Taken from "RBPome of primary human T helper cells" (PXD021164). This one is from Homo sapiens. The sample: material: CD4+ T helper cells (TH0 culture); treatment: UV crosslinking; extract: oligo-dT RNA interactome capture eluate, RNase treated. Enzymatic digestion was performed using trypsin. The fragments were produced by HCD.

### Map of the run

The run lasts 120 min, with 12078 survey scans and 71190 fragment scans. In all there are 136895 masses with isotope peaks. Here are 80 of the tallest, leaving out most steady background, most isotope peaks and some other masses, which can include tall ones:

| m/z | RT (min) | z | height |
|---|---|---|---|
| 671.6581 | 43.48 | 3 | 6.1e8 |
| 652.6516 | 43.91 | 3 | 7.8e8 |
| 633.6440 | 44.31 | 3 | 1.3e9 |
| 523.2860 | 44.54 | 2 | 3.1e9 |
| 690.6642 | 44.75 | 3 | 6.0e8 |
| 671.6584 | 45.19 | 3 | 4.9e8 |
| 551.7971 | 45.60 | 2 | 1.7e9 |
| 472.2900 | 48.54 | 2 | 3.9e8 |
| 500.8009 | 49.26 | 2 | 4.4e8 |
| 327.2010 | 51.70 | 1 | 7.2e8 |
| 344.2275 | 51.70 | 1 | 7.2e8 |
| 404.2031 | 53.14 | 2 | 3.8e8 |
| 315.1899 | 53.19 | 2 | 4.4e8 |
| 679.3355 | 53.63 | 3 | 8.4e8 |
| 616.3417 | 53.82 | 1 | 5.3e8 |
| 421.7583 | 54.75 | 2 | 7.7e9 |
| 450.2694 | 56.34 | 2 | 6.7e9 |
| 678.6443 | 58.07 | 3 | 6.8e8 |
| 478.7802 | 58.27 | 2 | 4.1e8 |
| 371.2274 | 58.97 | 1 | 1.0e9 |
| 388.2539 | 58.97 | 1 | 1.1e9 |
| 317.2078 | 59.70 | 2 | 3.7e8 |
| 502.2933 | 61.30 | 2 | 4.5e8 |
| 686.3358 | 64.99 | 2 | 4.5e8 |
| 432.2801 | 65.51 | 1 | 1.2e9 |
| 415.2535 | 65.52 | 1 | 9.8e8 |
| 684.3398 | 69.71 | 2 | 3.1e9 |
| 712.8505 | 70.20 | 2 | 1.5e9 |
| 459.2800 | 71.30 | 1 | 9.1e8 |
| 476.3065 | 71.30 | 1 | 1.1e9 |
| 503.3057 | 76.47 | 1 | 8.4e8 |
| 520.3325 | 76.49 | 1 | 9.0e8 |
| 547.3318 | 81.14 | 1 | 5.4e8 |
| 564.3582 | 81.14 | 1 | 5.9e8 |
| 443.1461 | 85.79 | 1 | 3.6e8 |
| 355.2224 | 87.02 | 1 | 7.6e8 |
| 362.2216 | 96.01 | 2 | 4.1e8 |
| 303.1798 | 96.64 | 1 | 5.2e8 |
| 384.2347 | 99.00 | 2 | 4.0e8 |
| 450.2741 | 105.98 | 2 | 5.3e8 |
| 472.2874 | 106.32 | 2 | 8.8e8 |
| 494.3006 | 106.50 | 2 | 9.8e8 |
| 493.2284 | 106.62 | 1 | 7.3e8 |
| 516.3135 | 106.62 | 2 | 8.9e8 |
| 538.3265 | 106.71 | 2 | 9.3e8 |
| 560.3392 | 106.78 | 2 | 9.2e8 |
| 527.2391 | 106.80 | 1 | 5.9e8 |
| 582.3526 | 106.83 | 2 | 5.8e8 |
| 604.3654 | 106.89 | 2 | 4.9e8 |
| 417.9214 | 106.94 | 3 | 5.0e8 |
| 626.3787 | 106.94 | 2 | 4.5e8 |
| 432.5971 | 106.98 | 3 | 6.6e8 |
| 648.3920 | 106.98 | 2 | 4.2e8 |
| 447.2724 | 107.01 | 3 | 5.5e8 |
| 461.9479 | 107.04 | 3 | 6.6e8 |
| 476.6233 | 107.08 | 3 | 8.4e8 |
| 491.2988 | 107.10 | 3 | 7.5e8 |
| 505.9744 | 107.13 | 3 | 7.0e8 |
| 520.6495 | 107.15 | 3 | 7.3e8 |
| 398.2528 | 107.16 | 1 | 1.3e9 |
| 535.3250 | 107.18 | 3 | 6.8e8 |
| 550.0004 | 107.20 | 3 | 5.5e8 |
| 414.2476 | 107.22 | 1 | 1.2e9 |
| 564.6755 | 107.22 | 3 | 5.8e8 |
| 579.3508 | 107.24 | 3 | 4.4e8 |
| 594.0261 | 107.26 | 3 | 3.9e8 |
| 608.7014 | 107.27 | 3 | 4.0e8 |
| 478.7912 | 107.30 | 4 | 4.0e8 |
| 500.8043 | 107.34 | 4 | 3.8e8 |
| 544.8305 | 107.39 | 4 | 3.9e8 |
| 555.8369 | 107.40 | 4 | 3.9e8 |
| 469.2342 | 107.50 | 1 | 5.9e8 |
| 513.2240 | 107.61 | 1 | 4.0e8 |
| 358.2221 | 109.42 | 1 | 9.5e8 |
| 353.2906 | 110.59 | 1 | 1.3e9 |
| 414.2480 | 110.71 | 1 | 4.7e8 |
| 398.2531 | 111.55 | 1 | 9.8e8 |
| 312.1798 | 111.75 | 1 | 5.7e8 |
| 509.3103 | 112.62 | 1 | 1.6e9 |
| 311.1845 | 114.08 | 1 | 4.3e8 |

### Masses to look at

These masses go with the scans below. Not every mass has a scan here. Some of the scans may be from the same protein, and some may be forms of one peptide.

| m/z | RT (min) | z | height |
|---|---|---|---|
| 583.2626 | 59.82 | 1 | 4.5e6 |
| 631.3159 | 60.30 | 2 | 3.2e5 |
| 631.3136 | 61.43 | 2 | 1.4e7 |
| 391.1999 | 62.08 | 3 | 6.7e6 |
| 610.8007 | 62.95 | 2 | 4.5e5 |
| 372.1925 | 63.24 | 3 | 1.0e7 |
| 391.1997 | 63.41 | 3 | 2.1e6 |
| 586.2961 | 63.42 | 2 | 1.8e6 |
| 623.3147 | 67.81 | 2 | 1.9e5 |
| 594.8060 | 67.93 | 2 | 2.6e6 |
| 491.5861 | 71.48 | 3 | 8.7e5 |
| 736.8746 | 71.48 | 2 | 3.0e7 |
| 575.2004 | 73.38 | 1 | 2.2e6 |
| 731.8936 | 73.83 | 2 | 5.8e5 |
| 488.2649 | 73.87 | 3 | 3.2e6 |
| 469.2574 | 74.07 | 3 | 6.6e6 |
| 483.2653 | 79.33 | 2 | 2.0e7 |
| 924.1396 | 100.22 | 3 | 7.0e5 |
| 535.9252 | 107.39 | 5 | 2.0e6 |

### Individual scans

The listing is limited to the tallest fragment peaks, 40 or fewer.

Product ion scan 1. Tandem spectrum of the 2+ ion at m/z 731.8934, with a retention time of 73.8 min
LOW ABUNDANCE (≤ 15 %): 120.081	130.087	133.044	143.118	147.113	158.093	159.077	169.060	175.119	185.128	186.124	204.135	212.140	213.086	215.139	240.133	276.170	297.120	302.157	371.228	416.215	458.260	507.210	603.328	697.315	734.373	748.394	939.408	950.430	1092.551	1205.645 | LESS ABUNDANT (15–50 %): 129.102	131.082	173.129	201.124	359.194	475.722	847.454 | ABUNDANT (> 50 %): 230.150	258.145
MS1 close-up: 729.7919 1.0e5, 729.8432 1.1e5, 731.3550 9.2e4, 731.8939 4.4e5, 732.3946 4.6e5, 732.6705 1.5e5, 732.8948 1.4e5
First choice: (+57.02)-TVITEEFKVPDK [moderate, 75%]
Source protein: Far upstream element-binding protein 3 (FUBP3, Q96I24), if the peptide is right
Explained peaks: {"120.081": "immonium F", "129.102": "y1-18", "130.087": "y1-17", "131.082": "a1", "147.113": "y1", "159.077": "b1", "213.086": "int(PD)", "215.139": "int(IT)", "230.150": "a2", "240.133": "b2-18", "258.145": "b2", "276.170": "int(FK)", "359.194": "y3", "371.228": "b3", "458.260": "y4", "507.210": "int(TEEF)", "603.328": "y10^2", "1092.551": "y9", "1205.645": "y10"}

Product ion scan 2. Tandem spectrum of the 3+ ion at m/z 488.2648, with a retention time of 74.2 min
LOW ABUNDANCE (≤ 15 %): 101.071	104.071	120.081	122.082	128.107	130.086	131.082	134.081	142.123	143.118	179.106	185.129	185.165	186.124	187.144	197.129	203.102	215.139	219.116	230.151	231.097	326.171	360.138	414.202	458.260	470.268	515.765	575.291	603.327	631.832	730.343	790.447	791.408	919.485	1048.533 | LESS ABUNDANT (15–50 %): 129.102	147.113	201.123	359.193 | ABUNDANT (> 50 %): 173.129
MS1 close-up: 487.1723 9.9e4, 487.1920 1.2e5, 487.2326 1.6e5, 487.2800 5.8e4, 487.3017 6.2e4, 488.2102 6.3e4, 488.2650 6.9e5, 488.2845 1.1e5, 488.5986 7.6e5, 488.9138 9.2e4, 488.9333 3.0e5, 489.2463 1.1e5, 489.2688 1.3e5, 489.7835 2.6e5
First choice: TVITEEFK(+57.02)VPDK [weak, 55%] or TVITEE(+57.02)FKVPDK [very weak, 15%]
Too few site-determining ions to place the modification firmly.
Source protein: Far upstream element-binding protein 3 (FUBP3, Q96I24), if the peptide is right
Explained peaks for the first candidate: {"120.081": "immonium F", "129.102": "y1-18", "130.086": "y1-17", "147.113": "y1", "173.129": "a2", "187.144": "int(IT-28)", "197.129": "int(VP)", "201.123": "b2", "203.102": "int(TE-28)", "215.139": "int(IT)", "231.097": "int(TE)", "359.193": "y3", "360.138": "int(TEE)", "458.260": "y4", "515.765": "y8-18^2", "575.291": "y9^2", "631.832": "y10^2", "790.447": "y6", "919.485": "y7", "1048.533": "y8"}

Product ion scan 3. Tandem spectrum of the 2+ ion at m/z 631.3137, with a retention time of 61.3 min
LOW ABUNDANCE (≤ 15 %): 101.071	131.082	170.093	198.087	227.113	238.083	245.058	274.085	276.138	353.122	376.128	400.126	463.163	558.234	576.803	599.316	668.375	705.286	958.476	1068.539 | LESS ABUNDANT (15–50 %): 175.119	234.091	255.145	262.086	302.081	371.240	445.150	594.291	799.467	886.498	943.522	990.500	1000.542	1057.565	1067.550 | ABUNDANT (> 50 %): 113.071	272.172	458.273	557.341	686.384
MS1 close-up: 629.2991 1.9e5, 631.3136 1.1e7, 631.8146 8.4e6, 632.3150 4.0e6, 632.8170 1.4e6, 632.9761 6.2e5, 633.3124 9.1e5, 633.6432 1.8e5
First choice: (+57.02)-M(+15.99)GGGSIEVSVPR [strong, 90%]
Source protein: Far upstream element-binding protein 3 (FUBP3, Q96I24)
Explained peaks: {"175.119": "y1", "198.087": "b2-64", "234.091": "a2", "255.145": "y2-17", "262.086": "b2", "272.172": "y2", "371.240": "y3", "376.128": "b4", "445.150": "b5-18", "458.273": "y4", "463.163": "b5", "557.341": "y5", "558.234": "b6-18", "599.316": "prec-64^2", "668.375": "y6-18", "686.384": "y6", "705.286": "b7", "799.467": "y7", "886.498": "y8", "943.522": "y9", "1000.542": "y10", "1057.565": "y11"}

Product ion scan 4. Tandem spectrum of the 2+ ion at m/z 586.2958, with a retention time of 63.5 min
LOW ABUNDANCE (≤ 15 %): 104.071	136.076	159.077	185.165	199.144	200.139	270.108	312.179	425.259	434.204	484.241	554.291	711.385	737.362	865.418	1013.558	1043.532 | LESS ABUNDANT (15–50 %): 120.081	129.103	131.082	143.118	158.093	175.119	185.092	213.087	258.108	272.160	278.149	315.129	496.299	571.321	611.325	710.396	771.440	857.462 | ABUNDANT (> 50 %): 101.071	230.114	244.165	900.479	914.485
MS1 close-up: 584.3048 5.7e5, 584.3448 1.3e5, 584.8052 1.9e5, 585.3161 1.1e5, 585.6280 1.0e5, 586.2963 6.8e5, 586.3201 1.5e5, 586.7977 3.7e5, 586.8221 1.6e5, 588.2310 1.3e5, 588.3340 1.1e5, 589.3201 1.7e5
First choice: (+57.02)-AEGFVDALHR [strong, 85%] or AE(+57.02)GFVDALHR [very weak, 5%]
Too few site-determining ions to place the modification firmly.
Source protein: Far upstream element-binding protein 3 (FUBP3, Q96I24)
Explained peaks for the first candidate: {"101.071": "a1", "120.081": "immonium F", "158.093": "y1-17", "175.119": "y1", "230.114": "a2", "258.108": "b2", "312.179": "y2", "315.129": "b3", "425.259": "y3", "496.299": "y4", "611.325": "y5", "710.396": "y6", "857.462": "y7", "914.485": "y8", "1043.532": "y9"}

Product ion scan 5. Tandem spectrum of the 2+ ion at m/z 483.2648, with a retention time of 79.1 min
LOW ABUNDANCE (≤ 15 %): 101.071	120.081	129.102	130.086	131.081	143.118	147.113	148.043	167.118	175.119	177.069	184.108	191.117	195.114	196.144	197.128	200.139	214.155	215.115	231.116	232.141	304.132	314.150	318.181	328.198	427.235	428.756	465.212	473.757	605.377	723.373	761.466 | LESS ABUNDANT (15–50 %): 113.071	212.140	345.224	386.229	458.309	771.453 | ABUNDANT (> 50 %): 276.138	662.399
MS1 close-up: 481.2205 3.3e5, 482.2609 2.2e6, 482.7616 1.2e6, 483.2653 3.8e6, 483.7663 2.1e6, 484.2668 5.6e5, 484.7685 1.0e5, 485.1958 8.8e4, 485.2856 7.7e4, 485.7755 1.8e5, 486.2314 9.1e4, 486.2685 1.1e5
First choice: (+57.02)-M(+15.99)VGFIIGR [strong, 90%]
Source protein: Far upstream element-binding protein 3 (FUBP3, Q96I24) (or a close relative)
Explained peaks: {"120.081": "immonium F", "175.119": "y1", "177.069": "a1", "215.115": "y2-17", "232.141": "y2", "276.138": "a2", "304.132": "b2", "318.181": "int(GFI)", "328.198": "y3-17", "345.224": "y3", "458.309": "y4", "605.377": "y5", "662.399": "y6", "761.466": "y7"}

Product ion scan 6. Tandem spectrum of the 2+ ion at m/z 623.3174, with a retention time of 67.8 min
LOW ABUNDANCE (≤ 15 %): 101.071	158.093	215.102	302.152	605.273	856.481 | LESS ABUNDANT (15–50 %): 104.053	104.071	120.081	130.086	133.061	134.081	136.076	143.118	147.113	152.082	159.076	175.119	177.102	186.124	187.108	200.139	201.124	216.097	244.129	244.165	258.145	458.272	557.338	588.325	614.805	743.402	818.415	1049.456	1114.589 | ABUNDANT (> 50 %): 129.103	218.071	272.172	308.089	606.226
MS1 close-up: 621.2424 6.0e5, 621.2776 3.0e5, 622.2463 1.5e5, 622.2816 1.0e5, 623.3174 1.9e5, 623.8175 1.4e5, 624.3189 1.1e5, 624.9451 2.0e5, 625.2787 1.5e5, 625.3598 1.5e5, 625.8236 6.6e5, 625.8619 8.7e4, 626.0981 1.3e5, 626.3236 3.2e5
Against scan 3, the neutral mass is about 15.99 Da lighter. Shared peaks include that scan's y1, y2, y4 and y5.
First choice: MGGGSIE(+57.02)VSVPR [strong, 90%]
Source protein: Far upstream element-binding protein 3 (FUBP3, Q96I24)
Explained peaks: {"104.053": "immonium M", "158.093": "y1-17", "175.119": "y1", "258.145": "int(GSI)", "272.172": "y2", "458.272": "y4", "557.338": "y5", "614.805": "prec-17^2", "743.402": "y6", "856.481": "y7", "1114.589": "y11"}

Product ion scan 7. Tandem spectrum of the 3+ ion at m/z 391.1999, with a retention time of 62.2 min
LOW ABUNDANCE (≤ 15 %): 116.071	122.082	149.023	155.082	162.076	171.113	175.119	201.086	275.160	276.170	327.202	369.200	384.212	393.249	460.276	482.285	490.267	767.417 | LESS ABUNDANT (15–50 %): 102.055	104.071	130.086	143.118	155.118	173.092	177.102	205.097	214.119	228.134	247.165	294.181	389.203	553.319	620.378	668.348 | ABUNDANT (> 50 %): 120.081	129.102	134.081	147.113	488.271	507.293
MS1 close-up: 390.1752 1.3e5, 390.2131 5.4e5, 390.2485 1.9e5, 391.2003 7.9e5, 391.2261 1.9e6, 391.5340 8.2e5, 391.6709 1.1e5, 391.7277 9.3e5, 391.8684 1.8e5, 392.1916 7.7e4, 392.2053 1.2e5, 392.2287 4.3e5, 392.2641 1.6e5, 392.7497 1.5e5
First choice: AEGFVDALH(+57.02)R [moderate, 75%]
Source protein: Far upstream element-binding protein 3 (FUBP3, Q96I24), if the peptide is right
Explained peaks: {"102.055": "immonium E", "120.081": "immonium F", "173.092": "a2", "175.119": "y1", "201.086": "b2", "369.200": "y2", "384.212": "y6^2", "482.285": "y3", "553.319": "y4", "668.348": "y5", "767.417": "y6"}

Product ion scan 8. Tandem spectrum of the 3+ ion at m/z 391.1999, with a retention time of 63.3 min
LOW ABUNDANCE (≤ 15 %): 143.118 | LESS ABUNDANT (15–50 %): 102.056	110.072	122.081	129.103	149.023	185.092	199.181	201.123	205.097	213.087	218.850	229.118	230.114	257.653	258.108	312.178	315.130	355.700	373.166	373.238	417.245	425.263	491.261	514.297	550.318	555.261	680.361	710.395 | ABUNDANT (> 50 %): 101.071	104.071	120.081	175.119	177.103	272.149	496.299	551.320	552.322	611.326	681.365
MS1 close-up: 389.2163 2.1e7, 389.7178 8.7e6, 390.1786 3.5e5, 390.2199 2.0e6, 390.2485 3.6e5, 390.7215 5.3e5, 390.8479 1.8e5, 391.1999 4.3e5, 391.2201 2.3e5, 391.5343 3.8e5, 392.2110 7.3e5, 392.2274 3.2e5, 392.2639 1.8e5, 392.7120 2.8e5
Same neutral mass as scan 4, at another charge and at about the same time. The peaks in common include scan 4's b2, b3, y1, y2, y3, y4, y5 and y6.
First choice: (+57.02)-AEGFVDALHR [weak, 50%] or AE(+57.02)GFVDALHR [very weak, 20%]
Too few site-determining ions to place the modification firmly.
Source protein: Far upstream element-binding protein 3 (FUBP3, Q96I24), if the peptide is right
Explained peaks for the first candidate: {"101.071": "a1", "102.056": "immonium E", "110.072": "immonium H", "120.081": "immonium F", "175.119": "y1", "230.114": "a2", "258.108": "b2", "312.178": "y2", "315.130": "b3", "355.700": "y6^2", "425.263": "y3", "496.299": "y4", "611.326": "y5", "710.395": "y6"}

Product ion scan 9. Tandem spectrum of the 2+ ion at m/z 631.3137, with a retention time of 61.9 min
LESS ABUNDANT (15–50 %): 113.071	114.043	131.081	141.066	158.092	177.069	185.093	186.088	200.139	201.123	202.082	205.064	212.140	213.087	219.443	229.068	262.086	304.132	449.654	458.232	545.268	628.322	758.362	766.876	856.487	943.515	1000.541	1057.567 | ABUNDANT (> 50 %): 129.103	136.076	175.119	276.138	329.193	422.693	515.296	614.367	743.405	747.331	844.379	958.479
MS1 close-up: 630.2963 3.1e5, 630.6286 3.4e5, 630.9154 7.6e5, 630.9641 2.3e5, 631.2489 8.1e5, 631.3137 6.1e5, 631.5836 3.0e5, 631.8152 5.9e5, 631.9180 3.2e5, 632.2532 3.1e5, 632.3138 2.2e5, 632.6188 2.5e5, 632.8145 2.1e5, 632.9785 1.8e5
First choice: not identified

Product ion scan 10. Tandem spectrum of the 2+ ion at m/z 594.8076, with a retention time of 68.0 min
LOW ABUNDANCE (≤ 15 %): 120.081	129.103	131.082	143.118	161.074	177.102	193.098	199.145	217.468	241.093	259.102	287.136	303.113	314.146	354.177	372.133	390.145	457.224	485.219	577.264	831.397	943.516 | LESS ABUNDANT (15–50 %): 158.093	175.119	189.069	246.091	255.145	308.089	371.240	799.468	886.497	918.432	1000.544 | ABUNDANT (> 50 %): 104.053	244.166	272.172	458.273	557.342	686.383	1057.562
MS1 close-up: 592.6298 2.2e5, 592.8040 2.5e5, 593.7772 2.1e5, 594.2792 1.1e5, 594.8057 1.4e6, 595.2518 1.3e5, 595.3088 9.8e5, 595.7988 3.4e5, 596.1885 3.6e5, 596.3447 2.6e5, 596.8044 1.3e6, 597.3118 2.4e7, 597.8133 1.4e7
Against scan 6, the neutral mass is about 57.02 Da lighter. Recurring here: scan 6's y1, y2, y4 and y5. Shifted by that mass: that scan's y6 to 686.383, y7 to 799.468, y11 to 1057.562.
First choice: MGGGSIEVSVPR [very strong, 99%]
Source protein: Far upstream element-binding protein 3 (FUBP3, Q96I24)
Explained peaks: {"104.053": "immonium M", "158.093": "y1-17", "161.074": "a2", "175.119": "y1", "189.069": "b2", "246.091": "b3", "255.145": "y2-17", "259.102": "int(GGGS)", "272.172": "y2", "303.113": "b4", "371.240": "y3", "372.133": "b5-18", "390.145": "b5", "458.273": "y4", "485.219": "b6-18", "557.342": "y5", "686.383": "y6", "799.468": "y7", "886.497": "y8", "943.516": "y9", "1000.544": "y10", "1057.562": "y11"}

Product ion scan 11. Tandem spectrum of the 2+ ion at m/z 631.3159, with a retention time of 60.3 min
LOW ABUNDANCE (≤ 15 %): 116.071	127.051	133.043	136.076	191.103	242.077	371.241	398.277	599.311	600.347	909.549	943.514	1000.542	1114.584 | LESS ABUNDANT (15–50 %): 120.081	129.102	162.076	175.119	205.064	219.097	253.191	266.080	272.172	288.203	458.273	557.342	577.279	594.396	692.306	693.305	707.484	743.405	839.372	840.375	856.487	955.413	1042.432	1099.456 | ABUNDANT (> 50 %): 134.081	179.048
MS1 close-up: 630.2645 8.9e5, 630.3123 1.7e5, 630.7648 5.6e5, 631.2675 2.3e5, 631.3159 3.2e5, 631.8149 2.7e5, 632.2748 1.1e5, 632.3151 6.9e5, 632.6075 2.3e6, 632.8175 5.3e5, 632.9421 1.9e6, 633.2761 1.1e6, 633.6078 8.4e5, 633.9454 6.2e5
Same precursor as scan 3. A modification may sit on another residue here, which would move the fragments between the two sites. Recurring here: that scan's y1, y2, y3, y4 and y5.
First choice: M(+15.99)GGGSIE(+57.02)VSVPR [strong, 90%]
Source protein: Far upstream element-binding protein 3 (FUBP3, Q96I24)
Explained peaks: {"175.119": "y1", "205.064": "b2", "272.172": "y2", "371.241": "y3", "458.273": "y4", "557.342": "y5", "599.311": "prec-64^2", "743.405": "y6", "856.487": "y7", "943.514": "y8", "1000.542": "y9", "1114.584": "y11"}

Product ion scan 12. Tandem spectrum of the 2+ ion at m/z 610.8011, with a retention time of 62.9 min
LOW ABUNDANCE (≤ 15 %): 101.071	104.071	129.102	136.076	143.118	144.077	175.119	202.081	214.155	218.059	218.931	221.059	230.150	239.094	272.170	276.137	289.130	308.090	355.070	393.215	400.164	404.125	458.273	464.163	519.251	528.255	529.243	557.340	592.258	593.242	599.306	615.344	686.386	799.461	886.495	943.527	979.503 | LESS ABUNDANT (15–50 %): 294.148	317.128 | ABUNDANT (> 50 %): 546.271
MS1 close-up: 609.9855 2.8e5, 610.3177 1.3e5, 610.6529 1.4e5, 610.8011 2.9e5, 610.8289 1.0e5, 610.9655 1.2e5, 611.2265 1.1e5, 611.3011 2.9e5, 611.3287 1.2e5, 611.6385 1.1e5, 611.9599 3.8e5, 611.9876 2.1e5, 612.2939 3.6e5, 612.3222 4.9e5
Against scan 6, the neutral mass is about 25.03 Da lighter. Recurring here: scan 6's y1, y2, y4 and y5.
First choice: M(+31.99)GGGSIEVSVPR [strong, 85%]
Source protein: Far upstream element-binding protein 3 (FUBP3, Q96I24)
Explained peaks: {"175.119": "y1", "221.059": "b2", "272.170": "y2", "404.125": "b5-18", "458.273": "y4", "557.340": "y5", "686.386": "y6", "799.461": "y7", "886.495": "y8", "943.527": "y9"}

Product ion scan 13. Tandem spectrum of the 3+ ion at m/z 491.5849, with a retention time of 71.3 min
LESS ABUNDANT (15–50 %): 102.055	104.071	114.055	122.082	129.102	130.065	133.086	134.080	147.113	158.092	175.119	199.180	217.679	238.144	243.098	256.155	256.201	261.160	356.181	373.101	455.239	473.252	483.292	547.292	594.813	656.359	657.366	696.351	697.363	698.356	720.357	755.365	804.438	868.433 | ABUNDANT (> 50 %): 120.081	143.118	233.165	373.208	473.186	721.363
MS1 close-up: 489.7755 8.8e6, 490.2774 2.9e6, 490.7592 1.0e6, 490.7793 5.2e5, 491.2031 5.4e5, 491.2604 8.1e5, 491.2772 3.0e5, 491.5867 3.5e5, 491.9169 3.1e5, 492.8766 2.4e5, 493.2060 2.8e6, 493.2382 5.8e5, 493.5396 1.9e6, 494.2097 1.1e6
First choice: (+42.01)-AELVQGQSAPVGM(+15.99)K [strong, 90%]
Source protein: Far upstream element-binding protein 3 (FUBP3, Q96I24)
Explained peaks: {"102.055": "immonium E", "114.055": "b1", "129.102": "y1-18", "147.113": "y1", "243.098": "b2", "356.181": "b3", "483.292": "y5-64", "547.292": "y5"}

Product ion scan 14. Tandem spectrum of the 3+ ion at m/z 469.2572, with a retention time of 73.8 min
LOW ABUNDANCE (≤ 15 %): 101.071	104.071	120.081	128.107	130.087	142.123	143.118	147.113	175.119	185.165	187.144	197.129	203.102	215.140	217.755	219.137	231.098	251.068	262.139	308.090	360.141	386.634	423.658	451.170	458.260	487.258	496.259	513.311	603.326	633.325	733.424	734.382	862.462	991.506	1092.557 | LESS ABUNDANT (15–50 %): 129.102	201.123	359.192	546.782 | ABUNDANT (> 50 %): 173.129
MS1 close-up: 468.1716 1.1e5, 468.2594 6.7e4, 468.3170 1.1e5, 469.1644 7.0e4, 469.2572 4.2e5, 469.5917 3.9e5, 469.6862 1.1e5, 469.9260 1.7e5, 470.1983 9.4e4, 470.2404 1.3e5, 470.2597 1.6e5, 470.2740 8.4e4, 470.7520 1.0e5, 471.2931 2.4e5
First choice: TVITEEFKVPDK [very strong, 99%]
Source protein: Far upstream element-binding protein 3 (FUBP3, Q96I24)
Explained peaks: {"120.081": "immonium F", "129.102": "y1-18", "130.087": "y1-17", "147.113": "y1", "173.129": "a2", "187.144": "int(IT-28)", "197.129": "int(VP)", "201.123": "b2", "203.102": "int(TE-28)", "215.140": "int(IT)", "231.098": "int(TE)", "262.139": "y2", "359.192": "y3", "360.141": "int(TEE)", "458.260": "y4", "487.258": "y8-18^2", "496.259": "y8^2", "546.782": "y9^2", "603.326": "y10^2", "733.424": "y6", "862.462": "y7", "991.506": "y8", "1092.557": "y9"}

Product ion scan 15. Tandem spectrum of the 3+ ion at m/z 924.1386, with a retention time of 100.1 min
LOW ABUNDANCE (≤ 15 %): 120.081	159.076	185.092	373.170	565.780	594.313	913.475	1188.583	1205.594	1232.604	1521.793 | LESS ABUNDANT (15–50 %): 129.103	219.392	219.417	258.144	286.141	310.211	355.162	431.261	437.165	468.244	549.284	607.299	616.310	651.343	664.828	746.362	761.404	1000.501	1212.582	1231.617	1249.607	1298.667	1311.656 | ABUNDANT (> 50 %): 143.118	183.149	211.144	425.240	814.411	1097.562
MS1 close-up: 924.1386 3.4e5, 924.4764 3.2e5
First choice: ID(+57.02)SIPHLNNSTPLVDPSVYGYGVQK [weak, 50%] or (+57.02)-IDSIPHLNNSTPLVDPSVYGYGVQK [very weak, 20%]
Too few site-determining ions to place the modification firmly.
Source protein: Far upstream element-binding protein 3 (FUBP3, Q96I24), if the peptide is right
Explained peaks for the first candidate: {"129.103": "y1-18", "183.149": "int(IP-28)", "185.092": "int(PS)", "211.144": "int(IP)", "258.144": "a2", "286.141": "b2", "310.211": "int(PLV)", "355.162": "b3-18", "373.170": "b3", "425.240": "int(PLVD)", "431.261": "y4", "468.244": "b4-18", "549.284": "y10^2", "565.780": "b10-18^2", "594.313": "y5", "616.310": "b11-18^2", "651.343": "y6", "664.828": "b12-18^2", "761.404": "y14^2", "814.411": "y7", "913.475": "y8", "1000.501": "y9", "1097.562": "y10", "1212.582": "y11", "1231.617": "b11-18", "1232.604": "b11-17", "1249.607": "b11", "1311.656": "y12", "1521.793": "y14"}

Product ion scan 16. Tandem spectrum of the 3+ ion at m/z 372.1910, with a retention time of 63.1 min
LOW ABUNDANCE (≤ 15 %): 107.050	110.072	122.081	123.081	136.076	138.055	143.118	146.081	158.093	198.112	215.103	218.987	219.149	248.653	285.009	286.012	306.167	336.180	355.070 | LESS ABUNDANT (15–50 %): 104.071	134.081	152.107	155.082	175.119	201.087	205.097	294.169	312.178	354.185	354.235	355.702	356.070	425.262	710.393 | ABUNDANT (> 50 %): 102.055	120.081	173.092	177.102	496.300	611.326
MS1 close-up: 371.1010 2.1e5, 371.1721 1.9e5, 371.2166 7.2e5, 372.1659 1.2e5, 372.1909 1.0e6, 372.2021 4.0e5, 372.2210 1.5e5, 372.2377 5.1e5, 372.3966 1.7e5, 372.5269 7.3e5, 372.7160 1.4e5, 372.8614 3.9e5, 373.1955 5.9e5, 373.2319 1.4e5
Compared with scan 4, this peptide measures about 57.03 Da lighter. Shared peaks include scan 4's y1, y2, y3, y4, y5 and y6. Shifted by that mass: scan 4's b2 to 201.087.
First choice: AEGFVDALHR [very strong, 99%]
Source protein: Far upstream element-binding protein 3 (FUBP3, Q96I24)
Explained peaks: {"102.055": "immonium E", "110.072": "immonium H", "120.081": "immonium F", "158.093": "y1-17", "173.092": "a2", "175.119": "y1", "177.102": "int(GF-28)", "201.087": "b2", "205.097": "int(GF)", "215.103": "int(VD)", "248.653": "y4^2", "294.169": "y2-18", "306.167": "y5^2", "312.178": "y2", "355.702": "y6^2", "425.262": "y3", "496.300": "y4", "611.326": "y5", "710.393": "y6"}

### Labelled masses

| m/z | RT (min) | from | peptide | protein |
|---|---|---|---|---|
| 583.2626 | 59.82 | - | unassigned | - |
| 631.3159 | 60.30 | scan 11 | M(+15.99)GGGSIE(+57.02)VSVPR | FUBP3 |
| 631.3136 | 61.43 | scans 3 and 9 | (+57.02)-M(+15.99)GGGSIEVSVPR | FUBP3 |
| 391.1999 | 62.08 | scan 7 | AEGFVDALH(+57.02)R (uncertain) | FUBP3, if the peptide is right |
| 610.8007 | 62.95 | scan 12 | M(+31.99)GGGSIEVSVPR | FUBP3 |
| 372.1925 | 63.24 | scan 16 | AEGFVDALHR | FUBP3 |
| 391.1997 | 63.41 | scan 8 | (+57.02)-AEGFVDALHR (uncertain) | FUBP3, if the peptide is right |
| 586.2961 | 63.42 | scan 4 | (+57.02)-AEGFVDALHR (site uncertain) | FUBP3 |
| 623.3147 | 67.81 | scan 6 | MGGGSIE(+57.02)VSVPR | FUBP3 |
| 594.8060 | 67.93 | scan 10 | MGGGSIEVSVPR | FUBP3 |
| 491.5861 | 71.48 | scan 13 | (+42.01)-AELVQGQSAPVGM(+15.99)K | FUBP3 |
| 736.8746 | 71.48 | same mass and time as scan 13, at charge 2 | (+42.01)-AELVQGQSAPVGM(+15.99)K | FUBP3 |
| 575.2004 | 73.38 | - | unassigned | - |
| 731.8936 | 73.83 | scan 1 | (+57.02)-TVITEEFKVPDK (uncertain) | FUBP3, if the peptide is right |
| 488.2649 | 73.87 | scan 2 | TVITEEFK(+57.02)VPDK (uncertain) | FUBP3, if the peptide is right |
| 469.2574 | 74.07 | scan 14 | TVITEEFKVPDK | FUBP3 |
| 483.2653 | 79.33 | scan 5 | (+57.02)-M(+15.99)VGFIIGR | FUBP3 (or a close relative) |
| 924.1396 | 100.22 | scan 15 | ID(+57.02)SIPHLNNSTPLVDPSVYGYGVQK (uncertain) | FUBP3, if the peptide is right |
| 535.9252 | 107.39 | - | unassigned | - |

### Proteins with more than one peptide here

- Scans 3, 4, 5, 6, 10, 11, 12, 13, 14 and 16: 5 peptides of Far upstream element-binding protein 3 (FUBP3, Q96I24). These scans cover residues 2-25, 76-95 and 251-262 of its 572 residues. 1 of the peptides could also come from a close relative. Scans 1, 2, 7, 8 and 15 may belong here too.